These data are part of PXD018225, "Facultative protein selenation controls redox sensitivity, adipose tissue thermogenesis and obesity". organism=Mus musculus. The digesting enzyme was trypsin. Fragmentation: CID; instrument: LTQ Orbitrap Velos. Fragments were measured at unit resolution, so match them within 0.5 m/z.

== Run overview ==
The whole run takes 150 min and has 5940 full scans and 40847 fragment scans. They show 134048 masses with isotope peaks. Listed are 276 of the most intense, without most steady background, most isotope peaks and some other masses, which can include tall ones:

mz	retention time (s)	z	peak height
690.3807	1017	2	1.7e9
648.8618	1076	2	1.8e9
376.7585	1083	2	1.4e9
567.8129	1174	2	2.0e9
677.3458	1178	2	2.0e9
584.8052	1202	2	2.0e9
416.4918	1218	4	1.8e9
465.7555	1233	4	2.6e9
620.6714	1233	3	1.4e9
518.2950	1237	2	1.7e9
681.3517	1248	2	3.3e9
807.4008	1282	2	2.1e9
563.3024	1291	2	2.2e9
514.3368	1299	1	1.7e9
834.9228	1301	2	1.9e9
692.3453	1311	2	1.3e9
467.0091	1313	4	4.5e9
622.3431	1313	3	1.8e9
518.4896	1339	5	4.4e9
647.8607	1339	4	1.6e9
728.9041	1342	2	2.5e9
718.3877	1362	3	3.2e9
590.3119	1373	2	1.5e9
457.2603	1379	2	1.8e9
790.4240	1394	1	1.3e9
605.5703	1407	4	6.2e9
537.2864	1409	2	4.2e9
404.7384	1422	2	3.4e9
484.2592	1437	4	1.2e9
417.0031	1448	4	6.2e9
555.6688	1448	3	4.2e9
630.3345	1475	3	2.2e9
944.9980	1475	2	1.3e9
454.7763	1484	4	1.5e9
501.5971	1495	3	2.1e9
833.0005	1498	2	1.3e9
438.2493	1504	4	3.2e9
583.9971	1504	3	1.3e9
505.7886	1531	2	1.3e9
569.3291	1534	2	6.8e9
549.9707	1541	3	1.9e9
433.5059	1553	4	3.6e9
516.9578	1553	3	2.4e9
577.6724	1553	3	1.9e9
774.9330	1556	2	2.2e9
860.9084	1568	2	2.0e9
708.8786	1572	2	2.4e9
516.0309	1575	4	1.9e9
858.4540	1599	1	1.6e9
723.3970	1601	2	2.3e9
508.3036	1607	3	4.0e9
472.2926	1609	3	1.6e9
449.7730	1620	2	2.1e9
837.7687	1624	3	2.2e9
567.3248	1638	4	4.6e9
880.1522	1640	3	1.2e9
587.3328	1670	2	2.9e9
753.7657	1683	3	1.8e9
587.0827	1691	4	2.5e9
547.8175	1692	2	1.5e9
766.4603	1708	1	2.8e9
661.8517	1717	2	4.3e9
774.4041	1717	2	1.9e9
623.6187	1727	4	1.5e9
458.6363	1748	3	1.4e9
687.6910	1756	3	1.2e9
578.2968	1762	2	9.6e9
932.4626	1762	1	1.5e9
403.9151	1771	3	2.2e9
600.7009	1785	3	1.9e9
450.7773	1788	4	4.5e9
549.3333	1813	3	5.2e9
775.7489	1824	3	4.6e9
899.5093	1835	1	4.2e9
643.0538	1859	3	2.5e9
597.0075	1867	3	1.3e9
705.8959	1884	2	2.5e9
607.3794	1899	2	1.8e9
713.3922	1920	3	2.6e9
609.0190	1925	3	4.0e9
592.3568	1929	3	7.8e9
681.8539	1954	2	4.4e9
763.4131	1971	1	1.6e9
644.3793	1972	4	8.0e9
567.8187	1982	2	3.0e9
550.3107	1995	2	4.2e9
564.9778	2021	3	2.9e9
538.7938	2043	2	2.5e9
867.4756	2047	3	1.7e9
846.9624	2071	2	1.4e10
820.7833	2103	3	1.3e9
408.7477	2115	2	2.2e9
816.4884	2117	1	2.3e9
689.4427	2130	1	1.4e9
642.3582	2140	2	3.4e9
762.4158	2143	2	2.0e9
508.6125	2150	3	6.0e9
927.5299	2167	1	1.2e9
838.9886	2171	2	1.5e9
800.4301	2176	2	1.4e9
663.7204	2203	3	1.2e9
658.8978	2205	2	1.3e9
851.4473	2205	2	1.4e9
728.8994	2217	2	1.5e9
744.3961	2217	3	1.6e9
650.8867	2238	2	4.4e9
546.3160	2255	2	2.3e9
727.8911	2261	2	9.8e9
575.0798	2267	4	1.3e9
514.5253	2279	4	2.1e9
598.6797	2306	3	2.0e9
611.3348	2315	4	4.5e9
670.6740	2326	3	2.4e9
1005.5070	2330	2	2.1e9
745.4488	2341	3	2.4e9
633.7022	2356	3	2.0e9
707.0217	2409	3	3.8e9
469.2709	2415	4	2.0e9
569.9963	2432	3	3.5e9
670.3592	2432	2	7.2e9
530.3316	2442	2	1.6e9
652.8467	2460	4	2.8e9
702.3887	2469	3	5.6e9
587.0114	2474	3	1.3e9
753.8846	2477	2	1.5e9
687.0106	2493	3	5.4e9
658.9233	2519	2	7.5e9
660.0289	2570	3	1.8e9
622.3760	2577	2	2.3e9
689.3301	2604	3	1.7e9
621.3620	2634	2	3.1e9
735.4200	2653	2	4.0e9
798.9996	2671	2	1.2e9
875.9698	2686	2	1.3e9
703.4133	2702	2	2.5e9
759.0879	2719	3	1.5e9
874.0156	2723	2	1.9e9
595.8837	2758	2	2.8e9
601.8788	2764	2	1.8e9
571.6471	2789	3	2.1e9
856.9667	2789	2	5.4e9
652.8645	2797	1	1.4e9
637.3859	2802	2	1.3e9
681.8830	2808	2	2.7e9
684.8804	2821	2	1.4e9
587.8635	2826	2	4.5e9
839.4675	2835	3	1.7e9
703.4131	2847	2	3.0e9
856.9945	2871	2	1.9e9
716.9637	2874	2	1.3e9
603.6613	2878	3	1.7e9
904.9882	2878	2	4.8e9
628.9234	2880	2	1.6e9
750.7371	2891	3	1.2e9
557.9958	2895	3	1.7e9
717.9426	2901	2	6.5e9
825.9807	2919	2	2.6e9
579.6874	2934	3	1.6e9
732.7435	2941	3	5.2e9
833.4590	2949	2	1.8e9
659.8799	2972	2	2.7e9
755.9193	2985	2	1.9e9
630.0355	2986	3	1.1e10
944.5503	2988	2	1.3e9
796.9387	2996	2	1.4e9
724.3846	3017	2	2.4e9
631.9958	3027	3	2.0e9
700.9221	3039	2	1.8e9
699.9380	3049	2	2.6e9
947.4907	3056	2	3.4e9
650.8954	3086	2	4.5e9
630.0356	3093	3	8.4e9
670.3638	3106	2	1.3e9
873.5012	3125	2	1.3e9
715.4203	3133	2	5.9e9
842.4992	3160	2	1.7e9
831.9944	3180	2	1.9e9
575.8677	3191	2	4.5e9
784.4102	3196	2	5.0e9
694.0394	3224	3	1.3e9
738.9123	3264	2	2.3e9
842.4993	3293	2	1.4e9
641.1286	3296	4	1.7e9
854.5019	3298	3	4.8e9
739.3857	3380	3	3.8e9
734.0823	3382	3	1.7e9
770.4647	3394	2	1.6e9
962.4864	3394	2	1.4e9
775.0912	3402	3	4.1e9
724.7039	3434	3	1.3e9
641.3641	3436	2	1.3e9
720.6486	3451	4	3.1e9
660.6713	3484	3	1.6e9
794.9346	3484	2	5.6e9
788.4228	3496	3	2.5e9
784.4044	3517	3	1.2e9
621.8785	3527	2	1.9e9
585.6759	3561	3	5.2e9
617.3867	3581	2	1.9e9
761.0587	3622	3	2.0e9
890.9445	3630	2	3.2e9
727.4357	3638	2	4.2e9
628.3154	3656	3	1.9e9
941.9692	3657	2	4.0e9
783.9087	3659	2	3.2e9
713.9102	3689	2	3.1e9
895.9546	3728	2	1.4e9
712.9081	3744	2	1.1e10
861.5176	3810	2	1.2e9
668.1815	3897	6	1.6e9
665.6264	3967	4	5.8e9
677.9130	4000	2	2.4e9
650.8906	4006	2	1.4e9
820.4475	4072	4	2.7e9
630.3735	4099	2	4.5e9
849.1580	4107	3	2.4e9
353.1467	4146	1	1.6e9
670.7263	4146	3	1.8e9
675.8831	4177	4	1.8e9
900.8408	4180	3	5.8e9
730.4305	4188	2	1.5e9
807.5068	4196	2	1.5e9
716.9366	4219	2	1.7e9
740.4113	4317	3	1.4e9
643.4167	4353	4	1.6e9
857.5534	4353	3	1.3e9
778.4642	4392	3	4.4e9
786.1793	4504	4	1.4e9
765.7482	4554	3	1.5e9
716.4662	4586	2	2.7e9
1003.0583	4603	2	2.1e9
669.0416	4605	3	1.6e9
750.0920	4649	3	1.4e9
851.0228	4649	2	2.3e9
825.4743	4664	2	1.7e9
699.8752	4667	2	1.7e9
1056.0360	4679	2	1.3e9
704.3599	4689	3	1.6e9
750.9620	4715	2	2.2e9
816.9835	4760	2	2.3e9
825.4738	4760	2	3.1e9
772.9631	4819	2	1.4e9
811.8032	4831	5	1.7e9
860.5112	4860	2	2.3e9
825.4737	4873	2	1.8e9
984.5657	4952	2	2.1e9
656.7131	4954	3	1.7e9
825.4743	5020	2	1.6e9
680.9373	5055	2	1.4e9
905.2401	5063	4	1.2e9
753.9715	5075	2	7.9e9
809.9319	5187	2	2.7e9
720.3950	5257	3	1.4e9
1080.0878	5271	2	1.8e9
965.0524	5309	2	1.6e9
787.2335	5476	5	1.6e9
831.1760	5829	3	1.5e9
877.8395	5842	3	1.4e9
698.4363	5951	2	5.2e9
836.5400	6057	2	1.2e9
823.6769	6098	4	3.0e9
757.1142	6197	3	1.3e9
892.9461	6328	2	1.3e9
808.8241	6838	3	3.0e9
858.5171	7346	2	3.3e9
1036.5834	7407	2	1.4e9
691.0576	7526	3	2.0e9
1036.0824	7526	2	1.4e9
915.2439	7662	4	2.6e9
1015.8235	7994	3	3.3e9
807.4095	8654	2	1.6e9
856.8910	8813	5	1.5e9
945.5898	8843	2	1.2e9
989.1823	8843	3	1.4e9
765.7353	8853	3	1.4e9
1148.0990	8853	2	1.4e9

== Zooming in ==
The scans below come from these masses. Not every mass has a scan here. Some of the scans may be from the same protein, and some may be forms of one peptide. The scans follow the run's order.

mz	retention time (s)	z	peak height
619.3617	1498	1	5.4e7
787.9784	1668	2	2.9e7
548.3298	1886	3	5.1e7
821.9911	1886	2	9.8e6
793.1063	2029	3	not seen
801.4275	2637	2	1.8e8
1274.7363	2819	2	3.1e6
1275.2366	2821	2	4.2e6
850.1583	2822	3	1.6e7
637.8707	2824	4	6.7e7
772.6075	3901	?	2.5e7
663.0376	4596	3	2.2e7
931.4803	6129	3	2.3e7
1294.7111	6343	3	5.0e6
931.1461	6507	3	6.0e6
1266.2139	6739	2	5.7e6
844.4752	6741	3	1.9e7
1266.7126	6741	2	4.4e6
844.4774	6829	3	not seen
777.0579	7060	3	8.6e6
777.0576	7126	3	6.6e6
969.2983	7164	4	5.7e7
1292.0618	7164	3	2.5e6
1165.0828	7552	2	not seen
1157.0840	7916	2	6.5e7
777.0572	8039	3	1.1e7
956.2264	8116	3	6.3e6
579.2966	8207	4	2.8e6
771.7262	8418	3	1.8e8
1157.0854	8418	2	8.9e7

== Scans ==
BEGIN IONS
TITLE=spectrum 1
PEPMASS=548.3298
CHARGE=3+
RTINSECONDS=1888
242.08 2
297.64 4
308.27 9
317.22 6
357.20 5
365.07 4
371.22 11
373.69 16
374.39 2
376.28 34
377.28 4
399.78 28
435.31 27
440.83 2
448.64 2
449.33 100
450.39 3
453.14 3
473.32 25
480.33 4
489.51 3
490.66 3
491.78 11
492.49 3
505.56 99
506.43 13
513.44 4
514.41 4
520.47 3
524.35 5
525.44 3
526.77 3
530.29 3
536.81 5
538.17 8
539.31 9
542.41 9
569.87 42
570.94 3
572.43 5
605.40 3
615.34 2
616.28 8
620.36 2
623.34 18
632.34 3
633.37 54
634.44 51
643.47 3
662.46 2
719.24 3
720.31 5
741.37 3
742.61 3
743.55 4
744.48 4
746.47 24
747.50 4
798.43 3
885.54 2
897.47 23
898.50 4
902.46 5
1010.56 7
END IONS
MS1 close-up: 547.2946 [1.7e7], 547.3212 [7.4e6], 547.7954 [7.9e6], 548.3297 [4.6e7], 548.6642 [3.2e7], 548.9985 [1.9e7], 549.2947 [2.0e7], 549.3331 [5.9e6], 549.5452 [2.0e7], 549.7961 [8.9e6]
Top hit: (tmt)-IHNFGVIQEK(tmt)
Posterior probability: 99%
From: Very long-chain specific acyl-CoA dehydrogenase, mitochondrial (Acadvl, P50544)
Peaks accounted for: b(4)++ = 371.22, y(4)++ = 373.69, y(1)+ = 376.28, y(1)+ 13C = 377.28, b(5)++ = 399.78, b(6)++ = 449.33, b(2)+ = 480.33, b(7)++ or y(2)+ = 505.56, prec-H2O+++ = 542.41, b(8)++ = 569.87, y(3)-H2O+ = 615.34, y(3)+ = 633.37, b(4)+ = 741.37, y(4)+ = 746.47, y(4)+ 13C = 747.50, b(5)+ = 798.43, b(6)+ = 897.47, b(6)+ 13C = 898.50, y(6)+ = 902.46, b(7)+ = 1010.56

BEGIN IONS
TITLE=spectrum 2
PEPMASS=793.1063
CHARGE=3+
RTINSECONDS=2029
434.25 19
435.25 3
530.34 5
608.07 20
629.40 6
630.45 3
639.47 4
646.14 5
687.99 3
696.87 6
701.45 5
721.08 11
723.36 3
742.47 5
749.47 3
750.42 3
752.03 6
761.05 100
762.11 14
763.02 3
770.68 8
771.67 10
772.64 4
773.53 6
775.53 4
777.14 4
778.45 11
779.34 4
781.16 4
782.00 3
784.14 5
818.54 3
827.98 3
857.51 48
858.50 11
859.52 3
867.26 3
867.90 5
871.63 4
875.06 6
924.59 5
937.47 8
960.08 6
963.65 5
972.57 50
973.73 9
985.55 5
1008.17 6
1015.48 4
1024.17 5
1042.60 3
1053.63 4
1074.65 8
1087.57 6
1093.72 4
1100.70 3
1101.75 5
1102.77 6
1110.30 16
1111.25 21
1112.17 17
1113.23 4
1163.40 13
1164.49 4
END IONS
Top hit: (tmt)-TQAVLDK(tmt)PETLSSDASTR
Posterior probability: 99%
From: Very long-chain specific acyl-CoA dehydrogenase, mitochondrial (Acadvl, P50544)
Peaks accounted for: y(4)+ = 434.25, y(4)+ 13C = 435.25, b(3)+ = 530.34, b(7)++ = 608.07, b(4)+ = 629.40, b(4)+ 13C = 630.45, b(9)++ = 721.08, y(7)+ = 723.36, b(5)+ = 742.47, y(12)++ = 761.05, b(10)++ = 771.67, b(11)++ = 827.98, b(6)+ = 857.51, b(6)+ 13C = 858.50, b(12)++ = 871.63, y(14)++ = 875.06, y(15)++ = 924.59, y(9)+ = 937.47, y(16)++ = 960.08, b(14)++ = 972.57, b(15)++ = 1008.17, y(17)++ = 1024.17

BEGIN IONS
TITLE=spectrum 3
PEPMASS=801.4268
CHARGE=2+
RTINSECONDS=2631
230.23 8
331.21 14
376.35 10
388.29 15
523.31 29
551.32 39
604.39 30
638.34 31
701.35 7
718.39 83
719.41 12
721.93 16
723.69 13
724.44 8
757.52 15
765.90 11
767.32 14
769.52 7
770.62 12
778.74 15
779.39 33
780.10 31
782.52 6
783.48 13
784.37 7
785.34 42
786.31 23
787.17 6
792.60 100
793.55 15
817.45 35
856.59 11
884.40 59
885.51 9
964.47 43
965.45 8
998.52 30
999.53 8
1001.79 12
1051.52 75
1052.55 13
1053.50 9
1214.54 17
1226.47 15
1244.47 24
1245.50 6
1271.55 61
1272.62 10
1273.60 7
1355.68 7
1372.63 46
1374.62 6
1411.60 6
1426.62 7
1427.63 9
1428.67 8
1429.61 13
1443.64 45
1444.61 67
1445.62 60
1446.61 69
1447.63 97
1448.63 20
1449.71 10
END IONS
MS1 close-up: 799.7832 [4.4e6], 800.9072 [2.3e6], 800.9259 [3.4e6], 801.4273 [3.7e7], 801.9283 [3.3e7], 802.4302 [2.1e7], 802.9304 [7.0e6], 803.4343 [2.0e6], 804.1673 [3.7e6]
Top hit: (tmt)-TGYSFVNC(nem)K(tmt)
Posterior probability: 99%
From: Elongation factor Ts, mitochondrial (Tsfm, Q9CZR8)
Peaks accounted for: b(1)+ = 331.21, y(1)+ = 376.35, b(2)+ = 388.29, a(3)+ = 523.31, b(3)+ = 551.32, y(2)+ = 604.39, b(4)+ = 638.34, y(3)-NH3+ = 701.35, y(3)+ = 718.39, y(3)+ 13C = 719.41, b(5)-H2O+ = 767.32, b(5)+ = 785.34, b(5)+ 13C = 786.31, prec-H2O++ = 792.60, y(4)+ = 817.45, b(6)+ = 884.40, b(6)+ 13C = 885.51, y(5)+ = 964.47, y(5)+ 13C = 965.45, b(7)+ = 998.52, b(7)+ 13C = 999.53, y(6)+ = 1051.52, y(6)+ 13C = 1052.55, y(7)+ = 1214.54, b(8)+ = 1226.47, y(8)+ = 1271.55, y(8)+ 13C = 1272.62

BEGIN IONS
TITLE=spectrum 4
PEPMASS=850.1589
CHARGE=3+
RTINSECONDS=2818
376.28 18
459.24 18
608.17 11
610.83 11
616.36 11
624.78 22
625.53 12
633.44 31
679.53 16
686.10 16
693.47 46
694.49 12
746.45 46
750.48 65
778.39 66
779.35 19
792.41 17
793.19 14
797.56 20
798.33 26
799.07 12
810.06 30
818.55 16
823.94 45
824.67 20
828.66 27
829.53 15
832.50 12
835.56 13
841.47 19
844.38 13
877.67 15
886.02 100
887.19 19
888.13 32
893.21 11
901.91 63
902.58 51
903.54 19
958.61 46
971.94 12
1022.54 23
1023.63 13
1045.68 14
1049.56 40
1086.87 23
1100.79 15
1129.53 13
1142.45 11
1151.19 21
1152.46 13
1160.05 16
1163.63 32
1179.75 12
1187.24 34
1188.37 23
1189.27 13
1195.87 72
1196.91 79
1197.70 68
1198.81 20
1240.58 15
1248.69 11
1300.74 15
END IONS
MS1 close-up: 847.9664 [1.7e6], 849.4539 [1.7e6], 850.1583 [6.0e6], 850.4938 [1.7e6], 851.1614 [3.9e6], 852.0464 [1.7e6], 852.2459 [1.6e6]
Relative to scan 1, the neutral mass is about 905.49 Da heavier. The peaks in common include scan 1's y(1)+, y(3)+, y(4)+ and y(6)+. Shifted by that mass, divided by the ion's charge: scan 1's b(4)++ to 823.94 (b(10)++ here), b(6)++ to 901.91 (b(12)++ here), b(8)++ to 1022.54 (b(14)++ here).
Top hit: (tmt)-TQFGDK(tmt)IHNFGVIQEK(tmt)
Posterior probability: 99%
From: Very long-chain specific acyl-CoA dehydrogenase, mitochondrial (Acadvl, P50544)
Peaks accounted for: y(1)+ = 376.28, b(2)+ = 459.24, y(3)-NH3+ = 616.36, b(7)++ = 624.78, y(3)+ = 633.44, b(8)++ = 693.47, y(4)+ = 746.45, b(9)++ = 750.48, b(5)+ = 778.39, b(5)+ 13C = 779.35, b(10)++ = 823.94, y(11)++ = 886.02, b(12)-H2O++ = 893.21, b(12)++ = 901.91, y(6)+ = 902.58, y(6)+ 13C = 903.54, b(13)++ = 958.61, y(13)++ = 971.94, b(14)++ = 1022.54, y(14)++ = 1045.68, y(7)+ = 1049.56, y(15)-H2O++ = 1100.79, y(8)+ = 1163.63, b(7)+ = 1248.69, y(9)+ = 1300.74

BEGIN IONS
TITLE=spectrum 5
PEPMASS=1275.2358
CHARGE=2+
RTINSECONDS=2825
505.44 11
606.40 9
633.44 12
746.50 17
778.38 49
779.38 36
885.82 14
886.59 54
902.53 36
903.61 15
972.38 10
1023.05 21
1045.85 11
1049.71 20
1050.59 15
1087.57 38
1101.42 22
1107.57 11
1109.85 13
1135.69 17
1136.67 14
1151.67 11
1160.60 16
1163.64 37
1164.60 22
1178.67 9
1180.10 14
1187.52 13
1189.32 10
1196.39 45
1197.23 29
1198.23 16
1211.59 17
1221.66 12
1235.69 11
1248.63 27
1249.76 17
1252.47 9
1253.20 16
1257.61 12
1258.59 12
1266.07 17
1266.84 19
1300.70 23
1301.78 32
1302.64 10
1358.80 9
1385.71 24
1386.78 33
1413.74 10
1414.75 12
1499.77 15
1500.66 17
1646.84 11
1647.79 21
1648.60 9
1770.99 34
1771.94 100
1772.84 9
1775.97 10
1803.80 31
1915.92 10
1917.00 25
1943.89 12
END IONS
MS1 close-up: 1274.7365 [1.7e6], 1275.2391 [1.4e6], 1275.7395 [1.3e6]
Top hit: (tmt)-TQFGDK(tmt)IHNFGVIQEK(tmt) selected as M+1
Posterior probability: 98%
From: Very long-chain specific acyl-CoA dehydrogenase, mitochondrial (Acadvl, P50544)
Peaks accounted for: y(2)+ = 505.44, b(3)+ = 606.40, y(3)+ = 633.44, y(4)+ = 746.50, b(5)+ = 778.38, y(6)+ = 902.53, y(6)+ 13C = 903.61, y(13)++ = 972.38, y(14)++ = 1045.85, y(7)+ = 1049.71, y(7)+ 13C = 1050.59, b(15)++ = 1087.57, a(6)+ = 1107.57, y(15)++ = 1109.85, b(6)+ = 1135.69, b(6)+ 13C = 1136.67, y(8)+ = 1163.64, y(8)+ 13C = 1164.60, b(7)+ = 1248.63, b(7)+ 13C = 1249.76, y(9)+ = 1300.70, b(8)+ = 1385.71, y(10)+ = 1413.74, b(9)+ = 1499.77, b(9)+ 13C = 1500.66, b(10)+ = 1646.84, y(11)+ = 1770.99, b(13)+ = 1915.92

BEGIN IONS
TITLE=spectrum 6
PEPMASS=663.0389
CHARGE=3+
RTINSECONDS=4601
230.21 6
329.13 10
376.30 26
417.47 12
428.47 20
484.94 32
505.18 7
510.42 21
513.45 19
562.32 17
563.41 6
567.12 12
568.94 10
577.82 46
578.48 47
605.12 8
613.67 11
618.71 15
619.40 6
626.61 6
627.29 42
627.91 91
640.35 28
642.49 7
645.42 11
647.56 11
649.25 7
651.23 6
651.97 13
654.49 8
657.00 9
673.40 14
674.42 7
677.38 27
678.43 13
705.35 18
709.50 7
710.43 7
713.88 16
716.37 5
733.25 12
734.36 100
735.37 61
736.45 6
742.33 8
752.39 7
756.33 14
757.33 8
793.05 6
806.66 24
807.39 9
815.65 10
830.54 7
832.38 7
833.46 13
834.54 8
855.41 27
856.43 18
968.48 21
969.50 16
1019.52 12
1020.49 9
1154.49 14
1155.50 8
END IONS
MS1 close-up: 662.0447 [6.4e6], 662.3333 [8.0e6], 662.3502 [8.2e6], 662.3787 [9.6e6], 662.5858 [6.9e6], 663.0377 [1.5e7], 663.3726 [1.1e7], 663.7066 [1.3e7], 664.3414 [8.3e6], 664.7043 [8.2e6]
Top hit: no confident match

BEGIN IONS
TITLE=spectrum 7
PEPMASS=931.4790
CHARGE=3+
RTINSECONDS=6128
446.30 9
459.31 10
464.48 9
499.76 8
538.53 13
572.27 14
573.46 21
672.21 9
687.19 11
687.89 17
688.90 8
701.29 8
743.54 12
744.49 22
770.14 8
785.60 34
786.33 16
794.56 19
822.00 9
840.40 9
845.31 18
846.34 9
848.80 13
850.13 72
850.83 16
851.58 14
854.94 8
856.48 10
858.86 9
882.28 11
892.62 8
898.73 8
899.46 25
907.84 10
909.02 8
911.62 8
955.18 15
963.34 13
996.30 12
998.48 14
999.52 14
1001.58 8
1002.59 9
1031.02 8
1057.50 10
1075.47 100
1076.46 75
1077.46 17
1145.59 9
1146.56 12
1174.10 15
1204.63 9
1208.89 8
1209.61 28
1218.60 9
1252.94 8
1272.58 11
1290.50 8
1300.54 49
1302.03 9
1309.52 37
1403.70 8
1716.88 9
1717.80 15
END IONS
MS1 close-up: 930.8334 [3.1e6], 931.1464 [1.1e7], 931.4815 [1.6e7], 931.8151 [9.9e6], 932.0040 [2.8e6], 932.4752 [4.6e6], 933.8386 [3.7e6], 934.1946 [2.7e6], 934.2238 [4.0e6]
Top hit: (tmt)-VASGQALAAFC(nem)LTEPSSGSDVASIR selected as M+1
Posterior probability: 80%
Runners-up: none of these [20%]
From: Very long-chain specific acyl-CoA dehydrogenase, mitochondrial (Acadvl, P50544), if the peptide is right
Peaks accounted for: y(4)+ = 446.30, a(3)+ = 459.31, b(9)++ = 499.76, y(11)++ = 538.53, b(5)+ = 672.21, b(6)+ = 743.54, b(13)-H2O++ = 785.60, y(8)-H2O+ = 786.33, b(13)++ = 794.56, b(14)-H2O++ = 850.13, b(7)+ = 856.48, b(14)++ = 858.86, b(15)-H2O++ = 898.73, b(15)++ = 907.84, b(9)+ = 998.48, y(11)-H2O+ or b(19)-H2O++ = 1057.50, y(11)+ = 1075.47, y(11)+ 13C = 1076.46, b(10)+ = 1145.59, y(12)+ = 1204.63, b(23)++ = 1252.94, b(24)-H2O++ = 1300.54, b(24)++ = 1309.52, b(14)+ = 1716.88

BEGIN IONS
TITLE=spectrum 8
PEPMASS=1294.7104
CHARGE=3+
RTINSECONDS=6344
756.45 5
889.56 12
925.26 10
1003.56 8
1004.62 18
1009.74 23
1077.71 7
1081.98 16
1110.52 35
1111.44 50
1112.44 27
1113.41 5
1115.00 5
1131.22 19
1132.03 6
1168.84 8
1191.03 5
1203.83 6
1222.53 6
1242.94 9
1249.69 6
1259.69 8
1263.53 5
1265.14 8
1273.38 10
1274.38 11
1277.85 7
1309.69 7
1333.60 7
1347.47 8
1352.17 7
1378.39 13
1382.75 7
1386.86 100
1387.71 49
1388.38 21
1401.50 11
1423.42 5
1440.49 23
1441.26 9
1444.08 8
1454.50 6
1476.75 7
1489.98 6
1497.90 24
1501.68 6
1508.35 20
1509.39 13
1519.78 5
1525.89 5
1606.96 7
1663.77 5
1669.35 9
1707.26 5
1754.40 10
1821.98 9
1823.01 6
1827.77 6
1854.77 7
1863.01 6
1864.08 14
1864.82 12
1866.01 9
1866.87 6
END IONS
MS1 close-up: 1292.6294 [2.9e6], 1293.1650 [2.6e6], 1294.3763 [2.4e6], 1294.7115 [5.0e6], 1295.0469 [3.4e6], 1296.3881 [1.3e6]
Top hit: (tmt)-FFEEVNDPAK(tmt)NDALEK(tmt)VEDDTLQ(deam)GLK(tmt)
Posterior probability: 60%
Runners-up: (tmt)-FFEEVNDPAK(tmt)N(deam)DALEK(tmt)VEDDTLQGLK(tmt) [10%]; none of these [30%]
From: Very long-chain specific acyl-CoA dehydrogenase, mitochondrial (Acadvl, P50544), if the peptide is right
Fragments explained for the first candidate: y(6)+ = 889.56, y(19)+++ = 925.26, y(7)+ = 1004.62, y(14)++ = 1009.74, b(7)+ = 1110.52, y(19)++ = 1386.86, y(20)++ = 1444.08, b(23)++ = 1669.35, b(25)++ = 1754.40, b(12)+ = 1864.82, b(12)+ 13C = 1866.01

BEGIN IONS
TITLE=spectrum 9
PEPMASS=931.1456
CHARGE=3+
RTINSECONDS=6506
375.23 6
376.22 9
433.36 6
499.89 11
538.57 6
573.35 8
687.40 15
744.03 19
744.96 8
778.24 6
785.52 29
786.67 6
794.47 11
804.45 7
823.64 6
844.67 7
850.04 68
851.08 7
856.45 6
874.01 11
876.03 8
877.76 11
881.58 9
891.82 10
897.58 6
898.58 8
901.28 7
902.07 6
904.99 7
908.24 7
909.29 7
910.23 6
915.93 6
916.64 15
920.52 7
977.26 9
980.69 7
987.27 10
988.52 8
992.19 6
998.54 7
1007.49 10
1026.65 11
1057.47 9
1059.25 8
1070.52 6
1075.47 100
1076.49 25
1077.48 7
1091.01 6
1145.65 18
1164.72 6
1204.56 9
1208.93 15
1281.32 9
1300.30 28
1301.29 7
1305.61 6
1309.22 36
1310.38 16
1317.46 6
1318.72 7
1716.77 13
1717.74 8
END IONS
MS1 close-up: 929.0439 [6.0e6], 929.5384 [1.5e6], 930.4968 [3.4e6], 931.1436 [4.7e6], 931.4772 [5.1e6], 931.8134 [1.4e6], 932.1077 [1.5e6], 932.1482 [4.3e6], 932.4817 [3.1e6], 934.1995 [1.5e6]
Top hit: (tmt)-VASGQALAAFC(nem)LTEPSSGSDVASIR
Posterior probability: 90%
From: Very long-chain specific acyl-CoA dehydrogenase, mitochondrial (Acadvl, P50544)
Peaks accounted for: y(3)+ = 375.23, b(9)++ = 499.89, b(10)++ = 573.35, b(11)++ = 687.40, b(12)++ = 744.03, b(13)-H2O++ = 785.52, b(13)++ = 794.47, y(8)+ = 804.45, b(14)-H2O++ = 850.04, b(7)+ = 856.45, y(16)++ = 897.58, b(15)-H2O++ = 898.58, b(9)-H2O+ = 980.69, b(9)+ = 998.54, y(11)-H2O+ or b(19)-H2O++ = 1057.47, y(11)+ = 1075.47, y(11)+ 13C = 1076.49, b(10)+ = 1145.65, b(21)-H2O++ = 1164.72, y(12)+ = 1204.56, b(22)++ = 1208.93, b(24)-H2O++ = 1300.30, y(13)+ = 1305.61, b(24)++ = 1309.22, b(14)+ = 1716.77, b(14)+ 13C = 1717.74

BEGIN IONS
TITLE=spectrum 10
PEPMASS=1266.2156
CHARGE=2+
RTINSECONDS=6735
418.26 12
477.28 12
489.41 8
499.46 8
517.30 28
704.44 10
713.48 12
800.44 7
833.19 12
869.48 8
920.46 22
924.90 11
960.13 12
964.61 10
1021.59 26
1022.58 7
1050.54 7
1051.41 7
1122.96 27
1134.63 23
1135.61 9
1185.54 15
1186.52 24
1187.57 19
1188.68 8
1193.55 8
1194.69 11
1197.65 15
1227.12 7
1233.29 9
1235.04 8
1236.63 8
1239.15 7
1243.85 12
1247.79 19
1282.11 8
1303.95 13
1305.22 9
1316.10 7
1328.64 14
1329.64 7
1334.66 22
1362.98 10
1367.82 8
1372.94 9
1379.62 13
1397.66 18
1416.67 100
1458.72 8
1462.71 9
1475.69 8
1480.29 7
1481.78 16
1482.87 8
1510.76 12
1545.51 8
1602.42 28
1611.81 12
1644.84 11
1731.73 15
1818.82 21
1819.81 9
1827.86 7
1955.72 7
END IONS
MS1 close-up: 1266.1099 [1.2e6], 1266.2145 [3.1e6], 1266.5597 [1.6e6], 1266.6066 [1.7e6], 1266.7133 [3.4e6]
Top hit: (tmt)-TSVPVSSYFSLLTSEQVTK(tmt)
Posterior probability: 99%
From: Acyl-CoA dehydrogenase family member 10 (Acad10, Q8K370)
Peaks accounted for: b(2)+ = 418.26, y(2)+ = 477.28, a(3)+ = 489.41, b(3)-H2O+ = 499.46, b(3)+ = 517.30, y(4)+ = 704.44, b(5)+ = 713.48, b(6)+ = 800.44, b(7)-H2O+ = 869.48, y(6)+ = 920.46, y(7)+ = 1021.59, b(8)+ = 1050.54, y(8)+ = 1134.63, y(8)+ 13C = 1135.61, b(9)+ = 1197.65, y(9)+ = 1247.79, y(10)+ = 1334.66, b(11)-H2O+ = 1379.62, b(11)+ = 1397.66, y(11)+ = 1481.78, y(11)+ 13C = 1482.87, b(12)+ = 1510.76, b(13)+ = 1611.81, y(12)+ = 1644.84, y(13)+ = 1731.73, y(14)+ = 1818.82, y(14)+ 13C = 1819.81, b(15)+ = 1827.86

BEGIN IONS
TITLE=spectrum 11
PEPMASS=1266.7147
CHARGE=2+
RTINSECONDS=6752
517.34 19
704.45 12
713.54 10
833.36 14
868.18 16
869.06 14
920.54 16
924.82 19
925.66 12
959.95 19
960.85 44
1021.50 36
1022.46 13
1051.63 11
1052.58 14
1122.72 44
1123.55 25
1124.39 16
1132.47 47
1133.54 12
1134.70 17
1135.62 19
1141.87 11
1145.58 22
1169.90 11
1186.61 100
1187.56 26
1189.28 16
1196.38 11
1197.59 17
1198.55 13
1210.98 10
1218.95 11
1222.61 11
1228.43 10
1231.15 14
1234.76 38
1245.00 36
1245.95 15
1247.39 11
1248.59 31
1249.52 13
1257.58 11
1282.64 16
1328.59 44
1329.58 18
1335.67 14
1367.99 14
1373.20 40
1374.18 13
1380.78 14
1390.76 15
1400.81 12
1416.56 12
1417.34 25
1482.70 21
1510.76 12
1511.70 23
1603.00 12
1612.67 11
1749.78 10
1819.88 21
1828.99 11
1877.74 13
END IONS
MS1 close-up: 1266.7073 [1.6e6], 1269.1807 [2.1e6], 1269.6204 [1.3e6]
Top hit: (tmt)-TSVPVSSYFSLLTSEQVTK(tmt) selected as M+1
Posterior probability: 90%
From: Acyl-CoA dehydrogenase family member 10 (Acad10, Q8K370)
Peaks accounted for: b(3)+ = 517.34, y(4)+ = 704.45, b(5)+ = 713.54, y(5)+ = 833.36, y(6)+ = 920.54, y(7)+ = 1021.50, y(7)+ 13C = 1022.46, y(8)+ = 1134.70, b(9)+ = 1197.59, b(9)+ 13C = 1198.55, b(12)+ = 1510.76

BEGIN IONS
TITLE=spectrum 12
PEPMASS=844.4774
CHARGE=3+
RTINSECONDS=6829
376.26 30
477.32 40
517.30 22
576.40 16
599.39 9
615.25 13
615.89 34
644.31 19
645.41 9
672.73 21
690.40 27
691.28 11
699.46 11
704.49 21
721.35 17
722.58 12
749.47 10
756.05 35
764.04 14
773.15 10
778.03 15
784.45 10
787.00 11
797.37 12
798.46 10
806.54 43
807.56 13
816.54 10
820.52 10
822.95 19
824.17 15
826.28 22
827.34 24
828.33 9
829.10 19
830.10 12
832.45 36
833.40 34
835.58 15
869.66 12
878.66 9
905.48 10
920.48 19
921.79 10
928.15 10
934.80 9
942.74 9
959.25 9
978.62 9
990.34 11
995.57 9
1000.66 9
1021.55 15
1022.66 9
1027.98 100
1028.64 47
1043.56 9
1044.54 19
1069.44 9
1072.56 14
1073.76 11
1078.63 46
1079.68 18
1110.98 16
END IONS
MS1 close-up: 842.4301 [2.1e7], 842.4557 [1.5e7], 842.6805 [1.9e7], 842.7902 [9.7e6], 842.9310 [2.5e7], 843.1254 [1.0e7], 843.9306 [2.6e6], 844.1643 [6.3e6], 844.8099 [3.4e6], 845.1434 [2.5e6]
The same neutral mass as scan 10, in a different charge state, but 2 min later. The peaks in common include that scan's b(3)+, y(2)+, y(4)+, y(6)+ and y(7)+.
Top hit: (tmt)-TSVPVSSYFSLLTSEQVTK(tmt)
Posterior probability: 99%
From: Acyl-CoA dehydrogenase family member 10 (Acad10, Q8K370)
Peaks accounted for: y(1)+ = 376.26, y(2)+ = 477.32, b(3)+ = 517.30, y(3)+ = 576.40, b(9)++ = 599.39, b(11)++ = 699.46, y(4)+ = 704.49, b(12)++ = 756.05, b(13)++ = 806.54, y(12)++ = 822.95, y(6)+ = 920.48, b(16)++ = 978.62, y(7)+ = 1021.55, y(7)+ 13C = 1022.66, b(17)++ = 1027.98, b(18)++ = 1078.63

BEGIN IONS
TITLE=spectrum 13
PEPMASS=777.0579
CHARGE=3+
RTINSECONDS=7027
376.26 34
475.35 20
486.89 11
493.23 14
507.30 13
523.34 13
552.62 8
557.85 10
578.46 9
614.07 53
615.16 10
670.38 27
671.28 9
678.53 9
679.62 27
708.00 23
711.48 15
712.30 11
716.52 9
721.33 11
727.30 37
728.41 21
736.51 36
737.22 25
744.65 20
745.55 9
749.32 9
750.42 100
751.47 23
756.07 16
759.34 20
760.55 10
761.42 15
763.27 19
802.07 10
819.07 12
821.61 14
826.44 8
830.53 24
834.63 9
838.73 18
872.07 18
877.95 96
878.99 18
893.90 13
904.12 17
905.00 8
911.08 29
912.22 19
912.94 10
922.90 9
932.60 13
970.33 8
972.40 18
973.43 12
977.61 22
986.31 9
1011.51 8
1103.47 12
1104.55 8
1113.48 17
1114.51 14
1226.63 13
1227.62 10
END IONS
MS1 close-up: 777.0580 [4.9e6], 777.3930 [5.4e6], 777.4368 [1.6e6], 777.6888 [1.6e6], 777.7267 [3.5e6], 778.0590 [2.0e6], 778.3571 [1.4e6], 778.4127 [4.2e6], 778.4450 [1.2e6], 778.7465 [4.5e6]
Top hit: (tmt)-VADEC(nem)IQIMGGMGFM(ox)K(tmt)
Posterior probability: 90%
From: Very long-chain specific acyl-CoA dehydrogenase, mitochondrial (Acadvl, P50544)
Peaks accounted for: y(1)+ = 376.26, y(2)+ = 523.34, b(8)++ = 614.07, y(3)+ or b(9)-H2O++ = 670.38, b(10)++ = 708.00, y(4)+ = 727.30, y(4)+ 13C = 728.41, b(11)++ = 736.51, b(12)++ = 802.07, b(13)++ = 830.53, b(14)++ = 904.12, y(7)+ = 972.40, y(7)+ 13C = 973.43, b(15)++ = 977.61, y(8)+ = 1103.47, y(8)+ 13C = 1104.55, b(7)+ = 1113.48, b(7)+ 13C = 1114.51, b(8)+ = 1226.63, b(8)+ 13C = 1227.62

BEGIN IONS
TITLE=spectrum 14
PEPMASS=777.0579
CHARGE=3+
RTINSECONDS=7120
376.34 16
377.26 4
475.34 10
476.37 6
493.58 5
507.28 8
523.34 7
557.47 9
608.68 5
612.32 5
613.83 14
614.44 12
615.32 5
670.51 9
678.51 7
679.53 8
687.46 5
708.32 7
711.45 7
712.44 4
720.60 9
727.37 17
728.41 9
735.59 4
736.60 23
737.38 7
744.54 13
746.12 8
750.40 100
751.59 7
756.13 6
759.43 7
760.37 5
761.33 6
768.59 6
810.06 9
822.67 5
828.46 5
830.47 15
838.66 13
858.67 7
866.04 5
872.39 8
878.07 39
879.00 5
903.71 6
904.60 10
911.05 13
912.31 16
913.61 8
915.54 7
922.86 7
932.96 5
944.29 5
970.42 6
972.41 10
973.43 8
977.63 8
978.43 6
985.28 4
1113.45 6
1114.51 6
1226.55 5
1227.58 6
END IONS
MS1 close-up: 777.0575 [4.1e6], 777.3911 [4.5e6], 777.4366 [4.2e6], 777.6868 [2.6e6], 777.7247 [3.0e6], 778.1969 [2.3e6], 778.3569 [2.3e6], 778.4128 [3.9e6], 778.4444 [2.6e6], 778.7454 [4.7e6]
The same precursor as scan 13, but 2 min later. The peaks in common include that scan's b(8)++, b(11)++, b(13)++, b(15)++, y(1)+, y(2)+, y(4)+ and y(7)+.
Top hit: (tmt)-VADEC(nem)IQIMGGMGFM(ox)K(tmt)
Posterior probability: 80%
Runners-up: (tmt)-VADEC(nem)IQIMGGM(ox)GFMK(tmt) [5%]
From: Very long-chain specific acyl-CoA dehydrogenase, mitochondrial (Acadvl, P50544)
Fragments explained for the first candidate: y(1)+ = 376.34, y(1)+ 13C = 377.26, y(2)+ = 523.34, b(7)++ = 557.47, b(8)++ = 613.83, y(3)+ or b(9)-H2O++ = 670.51, b(9)++ = 679.53, y(4)+ = 727.37, y(4)+ 13C = 728.41, b(11)++ = 736.60, b(13)++ = 830.47, b(5)+ = 872.39, y(6)+ = 915.54, y(7)+ = 972.41, b(15)++ = 977.63, b(7)+ = 1113.45, b(8)+ = 1226.55

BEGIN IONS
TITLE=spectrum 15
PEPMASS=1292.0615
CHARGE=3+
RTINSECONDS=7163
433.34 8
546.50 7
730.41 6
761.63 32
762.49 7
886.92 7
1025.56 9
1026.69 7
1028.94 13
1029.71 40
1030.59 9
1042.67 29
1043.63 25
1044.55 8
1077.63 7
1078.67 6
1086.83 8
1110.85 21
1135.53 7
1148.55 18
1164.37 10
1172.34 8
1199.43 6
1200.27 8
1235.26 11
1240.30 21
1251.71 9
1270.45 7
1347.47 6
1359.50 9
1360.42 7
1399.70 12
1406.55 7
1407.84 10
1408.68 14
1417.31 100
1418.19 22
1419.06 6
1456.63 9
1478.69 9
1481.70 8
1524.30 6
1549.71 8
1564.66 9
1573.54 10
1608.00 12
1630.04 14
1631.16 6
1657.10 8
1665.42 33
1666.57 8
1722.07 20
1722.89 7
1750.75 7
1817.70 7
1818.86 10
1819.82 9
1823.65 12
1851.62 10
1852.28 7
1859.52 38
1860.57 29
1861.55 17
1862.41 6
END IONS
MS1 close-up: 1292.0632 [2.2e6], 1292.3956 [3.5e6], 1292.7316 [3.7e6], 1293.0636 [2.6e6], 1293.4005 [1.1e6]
Top hit: (tmt)-GFLNSSELSELAAGPDREGSLK(tmt)DQLALAIGK(tmt)
Posterior probability: 90%
From: Elongation factor Ts, mitochondrial (Tsfm, Q9CZR8)
Peaks accounted for: y(2)+ = 433.34, y(3)+ = 546.50, y(8)-NH3+ or b(25)+++ = 1025.56, y(15)++ = 1028.94, y(8)+ = 1042.67, b(8)+ = 1077.63, y(17)++ = 1135.53, y(19)++ = 1199.43, b(22)++ = 1359.50, y(23)++ = 1399.70, b(11)+ = 1406.55, b(23)-H2O++ = 1407.84

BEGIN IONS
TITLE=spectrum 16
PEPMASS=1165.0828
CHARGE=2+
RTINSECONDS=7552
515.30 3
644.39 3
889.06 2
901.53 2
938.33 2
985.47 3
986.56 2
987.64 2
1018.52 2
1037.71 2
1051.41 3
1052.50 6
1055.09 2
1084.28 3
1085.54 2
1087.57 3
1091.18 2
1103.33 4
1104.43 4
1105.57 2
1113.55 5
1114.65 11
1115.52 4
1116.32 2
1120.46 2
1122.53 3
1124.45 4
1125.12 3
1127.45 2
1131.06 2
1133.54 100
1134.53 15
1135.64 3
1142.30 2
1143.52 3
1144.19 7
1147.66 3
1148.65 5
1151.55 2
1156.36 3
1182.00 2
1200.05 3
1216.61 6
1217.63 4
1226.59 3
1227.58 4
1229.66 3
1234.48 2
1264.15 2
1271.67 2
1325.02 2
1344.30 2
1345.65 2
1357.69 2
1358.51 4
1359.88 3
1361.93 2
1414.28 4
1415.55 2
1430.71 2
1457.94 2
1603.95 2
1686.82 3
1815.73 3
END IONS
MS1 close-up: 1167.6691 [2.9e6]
Top hit: (tmt)-VADEC(nem)IQIMGGM(ox)GFMK(tmt)
Posterior probability: 45%
Runners-up: (tmt)-VADEC(nem)IQIMGGMGFM(ox)K(tmt) [30%]; (tmt)-VADEC(nem)IQIM(ox)GGMGFMK(tmt) [15%]
From: Very long-chain specific acyl-CoA dehydrogenase, mitochondrial (Acadvl, P50544)
Fragments explained for the first candidate: b(3)+ = 515.30, b(4)+ = 644.39, b(6)+ = 985.47, b(6)+ 13C = 986.56, b(7)+ = 1113.55, y(9)+ = 1216.61, y(9)+ 13C = 1217.63, b(8)+ = 1226.59, b(9)+ = 1357.69

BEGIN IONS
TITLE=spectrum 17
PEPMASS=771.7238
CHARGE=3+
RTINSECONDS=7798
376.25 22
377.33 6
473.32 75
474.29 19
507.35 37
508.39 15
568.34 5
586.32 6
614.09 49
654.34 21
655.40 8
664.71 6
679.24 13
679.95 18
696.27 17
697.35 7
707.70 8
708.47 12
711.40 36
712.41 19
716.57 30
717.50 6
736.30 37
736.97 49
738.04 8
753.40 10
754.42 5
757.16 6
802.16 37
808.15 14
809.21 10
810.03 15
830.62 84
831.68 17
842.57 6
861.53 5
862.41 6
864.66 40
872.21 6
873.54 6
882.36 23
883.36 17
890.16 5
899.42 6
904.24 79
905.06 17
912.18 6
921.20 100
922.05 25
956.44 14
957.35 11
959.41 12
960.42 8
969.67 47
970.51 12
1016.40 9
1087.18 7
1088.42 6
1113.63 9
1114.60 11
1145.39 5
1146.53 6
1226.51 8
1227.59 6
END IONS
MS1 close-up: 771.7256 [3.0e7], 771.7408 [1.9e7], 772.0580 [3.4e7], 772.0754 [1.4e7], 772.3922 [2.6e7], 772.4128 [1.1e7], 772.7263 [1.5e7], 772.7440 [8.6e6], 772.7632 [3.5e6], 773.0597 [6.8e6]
Compared with scan 13, this peptide measures about 16.00 Da lighter. Recurring here: that scan's b(7)+, b(8)+, b(8)++, b(11)++, b(12)++, b(13)++, b(14)++ and y(1)+. Moved by the same mass, divided by the ion's charge: scan 13's b(15)++ to 969.67, y(2)+ to 507.35, y(4)+ to 711.40, y(7)+ to 956.44.
Top hit: (tmt)-VADEC(nem)IQIMGGMGFMK(tmt)
Posterior probability: 90%
From: Very long-chain specific acyl-CoA dehydrogenase, mitochondrial (Acadvl, P50544)
Peaks accounted for: y(1)+ = 376.25, y(1)+ 13C = 377.33, y(2)+ = 507.35, y(2)+ 13C = 508.39, b(8)++ = 614.09, y(3)+ = 654.34, y(3)+ 13C = 655.40, y(10)++ = 664.71, b(9)++ = 679.24, y(4)+ = 711.40, y(4)+ 13C = 712.41, b(11)++ = 736.30, b(12)++ = 802.16, b(13)++ = 830.62, y(5)+ = 842.57, b(5)+ = 872.21, y(6)-NH3+ = 882.36, y(6)+ = 899.42, b(14)++ = 904.24, y(7)+ = 956.44, b(15)++ = 969.67, b(7)+ = 1113.63, b(8)+ = 1226.51, b(8)+ 13C = 1227.59

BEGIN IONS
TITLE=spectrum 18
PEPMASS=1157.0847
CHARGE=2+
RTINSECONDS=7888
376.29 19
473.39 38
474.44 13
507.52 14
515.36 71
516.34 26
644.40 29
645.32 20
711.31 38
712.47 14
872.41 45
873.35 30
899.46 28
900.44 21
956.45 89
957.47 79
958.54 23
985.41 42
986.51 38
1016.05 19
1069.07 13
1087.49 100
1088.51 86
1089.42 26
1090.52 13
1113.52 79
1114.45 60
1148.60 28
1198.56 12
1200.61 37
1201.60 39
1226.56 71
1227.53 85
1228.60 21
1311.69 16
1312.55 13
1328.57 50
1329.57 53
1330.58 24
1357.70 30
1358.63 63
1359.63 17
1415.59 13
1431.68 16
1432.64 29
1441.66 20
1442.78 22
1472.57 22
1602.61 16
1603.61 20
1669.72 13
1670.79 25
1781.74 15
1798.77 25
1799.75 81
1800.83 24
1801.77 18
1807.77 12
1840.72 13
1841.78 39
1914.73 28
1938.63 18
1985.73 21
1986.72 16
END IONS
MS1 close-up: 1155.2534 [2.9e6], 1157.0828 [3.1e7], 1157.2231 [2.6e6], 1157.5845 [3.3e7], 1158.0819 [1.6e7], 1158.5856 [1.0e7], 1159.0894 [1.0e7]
Same neutral mass as scan 17, in a different charge state, but 2 min later. Shared peaks include scan 17's b(5)+, b(7)+, b(8)+, y(1)+, y(4)+, y(6)+ and y(7)+.
Top hit: (tmt)-VADEC(nem)IQIMGGMGFMK(tmt)
Posterior probability: 99%
From: Very long-chain specific acyl-CoA dehydrogenase, mitochondrial (Acadvl, P50544)
Peaks accounted for: y(1)+ = 376.29, b(3)+ = 515.36, b(3)+ 13C = 516.34, b(4)+ = 644.40, y(4)+ = 711.31, y(4)+ 13C = 712.47, b(5)+ = 872.41, b(5)+ 13C = 873.35, y(6)+ = 899.46, y(7)+ = 956.45, b(6)+ = 985.41, y(8)+ = 1087.49, y(8)+ 13C = 1088.51, b(7)+ = 1113.52, b(7)+ 13C = 1114.45, y(9)+ = 1200.61, b(8)+ = 1226.56, y(10)-NH3+ = 1311.69, y(10)-NH3+ 13C = 1312.55, y(10)+ = 1328.57, b(9)+ = 1357.70, y(11)+ = 1441.66, y(11)+ 13C = 1442.78, b(12)+ = 1602.61, b(12)+ 13C = 1603.61, y(12)+ = 1669.72, y(13)-NH3+ = 1781.74, y(13)+ = 1798.77

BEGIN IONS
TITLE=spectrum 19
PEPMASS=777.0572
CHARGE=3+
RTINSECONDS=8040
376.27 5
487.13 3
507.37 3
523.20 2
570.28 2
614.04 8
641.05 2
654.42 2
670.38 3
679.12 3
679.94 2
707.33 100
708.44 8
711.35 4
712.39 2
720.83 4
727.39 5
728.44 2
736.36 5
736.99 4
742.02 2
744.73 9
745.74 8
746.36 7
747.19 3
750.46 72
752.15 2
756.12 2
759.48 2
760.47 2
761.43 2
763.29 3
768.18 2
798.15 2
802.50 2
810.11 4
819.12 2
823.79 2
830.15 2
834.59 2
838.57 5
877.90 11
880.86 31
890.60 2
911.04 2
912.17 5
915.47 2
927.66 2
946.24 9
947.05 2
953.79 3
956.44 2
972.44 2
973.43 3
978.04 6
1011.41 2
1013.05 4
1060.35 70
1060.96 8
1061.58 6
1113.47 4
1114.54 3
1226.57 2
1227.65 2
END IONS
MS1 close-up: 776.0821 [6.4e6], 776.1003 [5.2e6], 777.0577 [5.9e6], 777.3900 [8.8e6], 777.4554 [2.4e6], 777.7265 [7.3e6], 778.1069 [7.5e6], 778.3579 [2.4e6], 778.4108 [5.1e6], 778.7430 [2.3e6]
The same precursor as scan 13, but 17 min later. A modification may sit on another residue here, which would move the fragments between the two sites. Shared peaks include scan 13's b(7)+, b(8)+, b(11)++, y(1)+ and y(7)+.
Top hit: (tmt)-VADEC(nem)IQIMGGM(ox)GFMK(tmt)
Posterior probability: 80%
Runners-up: (tmt)-VADEC(nem)IQIMGGMGFM(ox)K(tmt) [5%]
From: Very long-chain specific acyl-CoA dehydrogenase, mitochondrial (Acadvl, P50544)
Fragments explained for the first candidate: y(1)+ = 376.27, y(2)+ = 507.37, y(3)+ = 654.42, y(4)+ = 711.35, y(4)+ 13C = 712.39, b(11)++ = 736.36, y(7)+ = 972.44, b(7)+ = 1113.47, b(7)+ 13C = 1114.54, b(8)+ = 1226.57, b(8)+ 13C = 1227.65

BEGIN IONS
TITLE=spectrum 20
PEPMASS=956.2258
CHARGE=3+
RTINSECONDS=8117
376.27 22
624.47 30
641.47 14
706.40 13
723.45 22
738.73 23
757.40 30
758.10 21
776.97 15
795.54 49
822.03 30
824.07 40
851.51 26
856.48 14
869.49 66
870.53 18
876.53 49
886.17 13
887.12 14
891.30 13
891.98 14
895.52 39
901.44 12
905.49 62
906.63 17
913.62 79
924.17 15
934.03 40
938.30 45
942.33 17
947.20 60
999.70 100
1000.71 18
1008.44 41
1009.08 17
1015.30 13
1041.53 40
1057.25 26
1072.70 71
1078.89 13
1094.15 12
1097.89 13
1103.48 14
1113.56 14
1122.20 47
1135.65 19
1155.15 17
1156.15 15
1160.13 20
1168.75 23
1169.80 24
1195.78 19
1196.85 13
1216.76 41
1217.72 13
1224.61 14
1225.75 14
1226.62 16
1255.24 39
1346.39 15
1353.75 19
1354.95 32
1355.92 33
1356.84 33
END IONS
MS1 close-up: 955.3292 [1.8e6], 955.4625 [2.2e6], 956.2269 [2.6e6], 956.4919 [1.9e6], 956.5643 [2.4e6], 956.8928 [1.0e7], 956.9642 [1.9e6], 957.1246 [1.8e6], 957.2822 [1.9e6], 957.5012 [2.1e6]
Top hit: (tmt)-QGILLDGDK(tmt)DEFLLQVFTK(tmt)
Posterior probability: 99%
From: 4-hydroxyphenylpyruvate dioxygenase-like protein (Hpdl, Q8K248)
Peaks accounted for: y(1)+ = 376.27, y(3)+ = 624.47, b(4)+ = 641.47, y(4)-NH3+ = 706.40, y(4)+ = 723.45, b(10)++ = 757.40, b(11)++ = 822.03, y(5)+ = 851.51, b(6)+ = 869.49, b(6)+ 13C = 870.53, b(12)++ = 895.52, y(11)++ = 913.62, y(13)++ = 999.70, b(14)++ = 1008.44, b(8)+ = 1041.53, y(14)++ = 1057.25, b(15)++ = 1072.70, b(16)++ = 1122.20, b(17)++ = 1195.78, y(8)+ = 1224.61, y(17)++ = 1226.62, y(18)++ = 1255.24, y(9)+ = 1353.75

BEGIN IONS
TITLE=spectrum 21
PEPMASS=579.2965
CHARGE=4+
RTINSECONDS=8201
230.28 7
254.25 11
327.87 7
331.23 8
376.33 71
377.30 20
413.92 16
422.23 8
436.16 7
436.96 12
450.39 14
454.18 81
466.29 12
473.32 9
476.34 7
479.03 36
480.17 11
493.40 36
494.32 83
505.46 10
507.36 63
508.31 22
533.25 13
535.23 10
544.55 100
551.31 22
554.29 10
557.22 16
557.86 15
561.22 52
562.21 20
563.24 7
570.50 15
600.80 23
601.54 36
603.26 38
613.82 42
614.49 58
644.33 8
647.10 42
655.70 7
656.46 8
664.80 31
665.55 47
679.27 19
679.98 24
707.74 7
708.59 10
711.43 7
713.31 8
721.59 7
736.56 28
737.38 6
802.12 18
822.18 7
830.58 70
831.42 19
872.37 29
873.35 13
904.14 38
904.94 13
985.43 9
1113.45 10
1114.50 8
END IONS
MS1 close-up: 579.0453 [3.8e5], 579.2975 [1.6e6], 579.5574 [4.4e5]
Top hit: (tmt)-VADEC(nem)IQIMGGMGFMK(tmt) selected as M+1
Posterior probability: 99%
From: Very long-chain specific acyl-CoA dehydrogenase, mitochondrial (Acadvl, P50544)
Peaks accounted for: y(2)++ = 254.25, y(3)++ = 327.87, y(1)+ = 376.33, y(1)+ 13C = 377.30, b(5)++ = 436.96, y(6)++ = 450.39, y(7)++ = 479.03, y(2)+ = 507.36, y(2)+ 13C = 508.31, y(8)++ = 544.55, y(9)++ = 600.80, b(8)++ = 613.82, b(4)+ = 644.33, y(10)++ = 664.80, b(9)++ = 679.27, b(10)++ = 707.74, y(4)+ = 711.43, y(11)++ = 721.59, b(11)++ = 736.56, b(12)++ = 802.12, b(13)++ = 830.58, b(5)+ = 872.37, b(5)+ 13C = 873.35, b(14)++ = 904.14, b(6)+ = 985.43, b(7)+ = 1113.45, b(7)+ 13C = 1114.50

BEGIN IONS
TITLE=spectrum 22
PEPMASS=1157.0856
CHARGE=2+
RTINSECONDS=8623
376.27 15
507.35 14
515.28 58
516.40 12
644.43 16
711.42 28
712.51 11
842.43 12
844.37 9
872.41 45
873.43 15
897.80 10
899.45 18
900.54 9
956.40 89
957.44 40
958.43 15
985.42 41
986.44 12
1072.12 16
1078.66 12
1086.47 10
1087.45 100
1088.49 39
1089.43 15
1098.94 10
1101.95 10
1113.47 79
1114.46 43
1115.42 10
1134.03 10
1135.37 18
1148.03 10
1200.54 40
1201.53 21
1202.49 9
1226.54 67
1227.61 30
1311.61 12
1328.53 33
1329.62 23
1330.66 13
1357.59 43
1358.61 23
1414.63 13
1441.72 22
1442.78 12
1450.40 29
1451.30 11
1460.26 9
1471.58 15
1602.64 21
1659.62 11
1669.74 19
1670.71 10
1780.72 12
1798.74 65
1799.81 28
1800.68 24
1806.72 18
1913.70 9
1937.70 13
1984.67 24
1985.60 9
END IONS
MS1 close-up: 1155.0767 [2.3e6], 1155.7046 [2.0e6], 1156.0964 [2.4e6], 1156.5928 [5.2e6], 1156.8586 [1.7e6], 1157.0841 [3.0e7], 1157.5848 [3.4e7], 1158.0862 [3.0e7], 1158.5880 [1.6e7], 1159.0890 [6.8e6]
Same precursor as scan 18, but 12 min later. Shared peaks include scan 18's y(6)+, y(7)+, y(8)+, y(9)+, y(10)+, y(11)+, y(12)+ and y(13)+.
Top hit: (tmt)-VADEC(nem)IQIMGGMGFMK(tmt)
Posterior probability: 99%
From: Very long-chain specific acyl-CoA dehydrogenase, mitochondrial (Acadvl, P50544)
Peaks accounted for: y(1)+ = 376.27, y(2)+ = 507.35, b(3)+ = 515.28, b(3)+ 13C = 516.40, y(4)+ = 711.42, y(4)+ 13C = 712.51, y(5)+ = 842.43, a(5)+ = 844.37, b(5)+ = 872.41, b(5)+ 13C = 873.43, y(6)+ = 899.45, y(6)+ 13C = 900.54, y(7)+ = 956.40, y(7)+ 13C = 957.44, b(6)+ = 985.42, b(6)+ 13C = 986.44, y(8)+ = 1087.45, y(8)+ 13C = 1088.49, b(7)+ = 1113.47, b(7)+ 13C = 1114.46, prec-H2O++ = 1148.03, y(9)+ = 1200.54, y(9)+ 13C = 1201.53, b(8)+ = 1226.54, b(8)+ 13C = 1227.61, y(10)-NH3+ = 1311.61, y(10)+ = 1328.53, y(10)+ 13C = 1329.62, b(9)+ = 1357.59, b(9)+ 13C = 1358.61, b(10)+ = 1414.63, y(11)+ = 1441.72, y(11)+ 13C = 1442.78, b(11)+ = 1471.58, b(12)+ = 1602.64, b(13)+ = 1659.62, y(12)+ = 1669.74, y(12)+ 13C = 1670.71, y(13)-H2O+ = 1780.72, y(13)+ = 1798.74, y(13)+ 13C = 1799.81, b(14)+ = 1806.72, y(14)+ = 1913.70, b(15)+ = 1937.70

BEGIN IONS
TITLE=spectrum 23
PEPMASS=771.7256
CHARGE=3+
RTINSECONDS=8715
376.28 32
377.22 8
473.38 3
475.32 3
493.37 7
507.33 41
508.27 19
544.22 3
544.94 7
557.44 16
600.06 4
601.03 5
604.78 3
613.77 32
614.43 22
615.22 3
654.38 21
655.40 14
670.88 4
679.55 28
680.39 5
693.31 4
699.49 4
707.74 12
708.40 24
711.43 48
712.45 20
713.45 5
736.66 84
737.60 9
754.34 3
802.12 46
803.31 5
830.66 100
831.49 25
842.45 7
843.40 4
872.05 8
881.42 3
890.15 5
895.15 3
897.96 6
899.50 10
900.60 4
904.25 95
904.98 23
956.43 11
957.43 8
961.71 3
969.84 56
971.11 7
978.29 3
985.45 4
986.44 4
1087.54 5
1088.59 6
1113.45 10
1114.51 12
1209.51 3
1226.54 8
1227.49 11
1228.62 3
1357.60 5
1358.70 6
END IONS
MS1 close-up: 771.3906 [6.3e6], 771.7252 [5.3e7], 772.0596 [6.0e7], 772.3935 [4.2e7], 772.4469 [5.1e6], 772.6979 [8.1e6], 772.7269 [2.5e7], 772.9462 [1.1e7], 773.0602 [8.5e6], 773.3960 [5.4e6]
Same neutral mass as scan 18, at another charge, but 14 min later. Shared peaks include scan 18's b(7)+, b(8)+, b(9)+, y(1)+, y(4)+, y(6)+, y(7)+ and y(8)+.
Top hit: (tmt)-VADEC(nem)IQIMGGMGFMK(tmt)
Posterior probability: 99%
From: Very long-chain specific acyl-CoA dehydrogenase, mitochondrial (Acadvl, P50544)
Peaks accounted for: y(1)+ = 376.28, y(1)+ 13C = 377.22, y(2)+ = 507.33, y(8)++ = 544.22, b(7)++ = 557.44, y(9)++ = 601.03, b(8)-H2O++ = 604.78, b(8)++ = 613.77, y(3)+ = 654.38, b(9)++ = 679.55, b(10)++ = 707.74, y(4)+ = 711.43, y(4)+ 13C = 712.45, b(11)++ = 736.66, b(12)++ = 802.12, b(13)++ = 830.66, y(5)+ = 842.45, y(5)+ 13C = 843.40, y(6)-H2O+ = 881.42, y(6)+ = 899.50, y(6)+ 13C = 900.60, b(14)++ = 904.25, y(7)+ = 956.43, b(15)++ = 969.84, b(6)+ = 985.45, y(8)+ = 1087.54, b(7)+ = 1113.45, b(8)+ = 1226.54, b(9)+ = 1357.60

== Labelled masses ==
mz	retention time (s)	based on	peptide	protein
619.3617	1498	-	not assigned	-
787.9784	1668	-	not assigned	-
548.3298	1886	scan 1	(tmt)-IHNFGVIQEK(tmt)	Acadvl
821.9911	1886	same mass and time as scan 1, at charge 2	(tmt)-IHNFGVIQEK(tmt)	Acadvl
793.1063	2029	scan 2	(tmt)-TQAVLDK(tmt)PETLSSDASTR	Acadvl
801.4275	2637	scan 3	(tmt)-TGYSFVNC(nem)K(tmt)	Tsfm
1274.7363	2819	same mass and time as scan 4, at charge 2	(tmt)-TQFGDK(tmt)IHNFGVIQEK(tmt)	Acadvl
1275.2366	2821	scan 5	(tmt)-TQFGDK(tmt)IHNFGVIQEK(tmt) selected as M+1	Acadvl
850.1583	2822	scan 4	(tmt)-TQFGDK(tmt)IHNFGVIQEK(tmt)	Acadvl
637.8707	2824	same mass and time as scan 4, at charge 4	(tmt)-TQFGDK(tmt)IHNFGVIQEK(tmt)	Acadvl
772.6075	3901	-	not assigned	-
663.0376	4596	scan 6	not assigned	-
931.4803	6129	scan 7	(tmt)-VASGQALAAFC(nem)LTEPSSGSDVASIR selected as M+1 (uncertain)	Acadvl, if the peptide is right
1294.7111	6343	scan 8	(tmt)-FFEEVNDPAK(tmt)NDALEK(tmt)VEDDTLQ(deam)GLK(tmt) (uncertain)	Acadvl, if the peptide is right
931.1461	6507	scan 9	(tmt)-VASGQALAAFC(nem)LTEPSSGSDVASIR	Acadvl
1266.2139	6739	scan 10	(tmt)-TSVPVSSYFSLLTSEQVTK(tmt)	Acad10
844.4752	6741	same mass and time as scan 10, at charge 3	(tmt)-TSVPVSSYFSLLTSEQVTK(tmt)	Acad10
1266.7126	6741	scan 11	(tmt)-TSVPVSSYFSLLTSEQVTK(tmt) selected as M+1	Acad10
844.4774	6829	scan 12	(tmt)-TSVPVSSYFSLLTSEQVTK(tmt)	Acad10
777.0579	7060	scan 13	(tmt)-VADEC(nem)IQIMGGMGFM(ox)K(tmt)	Acadvl
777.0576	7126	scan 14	(tmt)-VADEC(nem)IQIMGGMGFM(ox)K(tmt) (site uncertain)	Acadvl
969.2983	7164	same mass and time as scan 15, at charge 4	(tmt)-GFLNSSELSELAAGPDREGSLK(tmt)DQLALAIGK(tmt)	Tsfm
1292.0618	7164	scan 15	(tmt)-GFLNSSELSELAAGPDREGSLK(tmt)DQLALAIGK(tmt)	Tsfm
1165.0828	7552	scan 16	(tmt)-VADEC(nem)IQIMGGM(ox)GFMK(tmt) (site uncertain)	Acadvl
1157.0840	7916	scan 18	(tmt)-VADEC(nem)IQIMGGMGFMK(tmt)	Acadvl
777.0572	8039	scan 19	(tmt)-VADEC(nem)IQIMGGM(ox)GFMK(tmt) (site uncertain)	Acadvl
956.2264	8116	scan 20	(tmt)-QGILLDGDK(tmt)DEFLLQVFTK(tmt)	Hpdl
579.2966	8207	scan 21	(tmt)-VADEC(nem)IQIMGGMGFMK(tmt) selected as M+1	Acadvl
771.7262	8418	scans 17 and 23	(tmt)-VADEC(nem)IQIMGGMGFMK(tmt)	Acadvl
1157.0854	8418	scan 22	(tmt)-VADEC(nem)IQIMGGMGFMK(tmt)	Acadvl

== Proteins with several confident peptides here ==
- Scans 1, 2, 4, 5, 9, 13, 14, 16, 17, 18, 19, 21, 22 and 23: 5 peptides of Very long-chain specific acyl-CoA dehydrogenase, mitochondrial (Acadvl, P50544). These scans cover residues 46-63, 206-230, 368-383 and 430-445 of its 656 residues. Scans 7 and 8 may belong here too.
- Scans 3 and 15: 2 peptides of Elongation factor Ts, mitochondrial (Tsfm, Q9CZR8). These scans cover residues 56-64 and 161-191 of its 324 residues.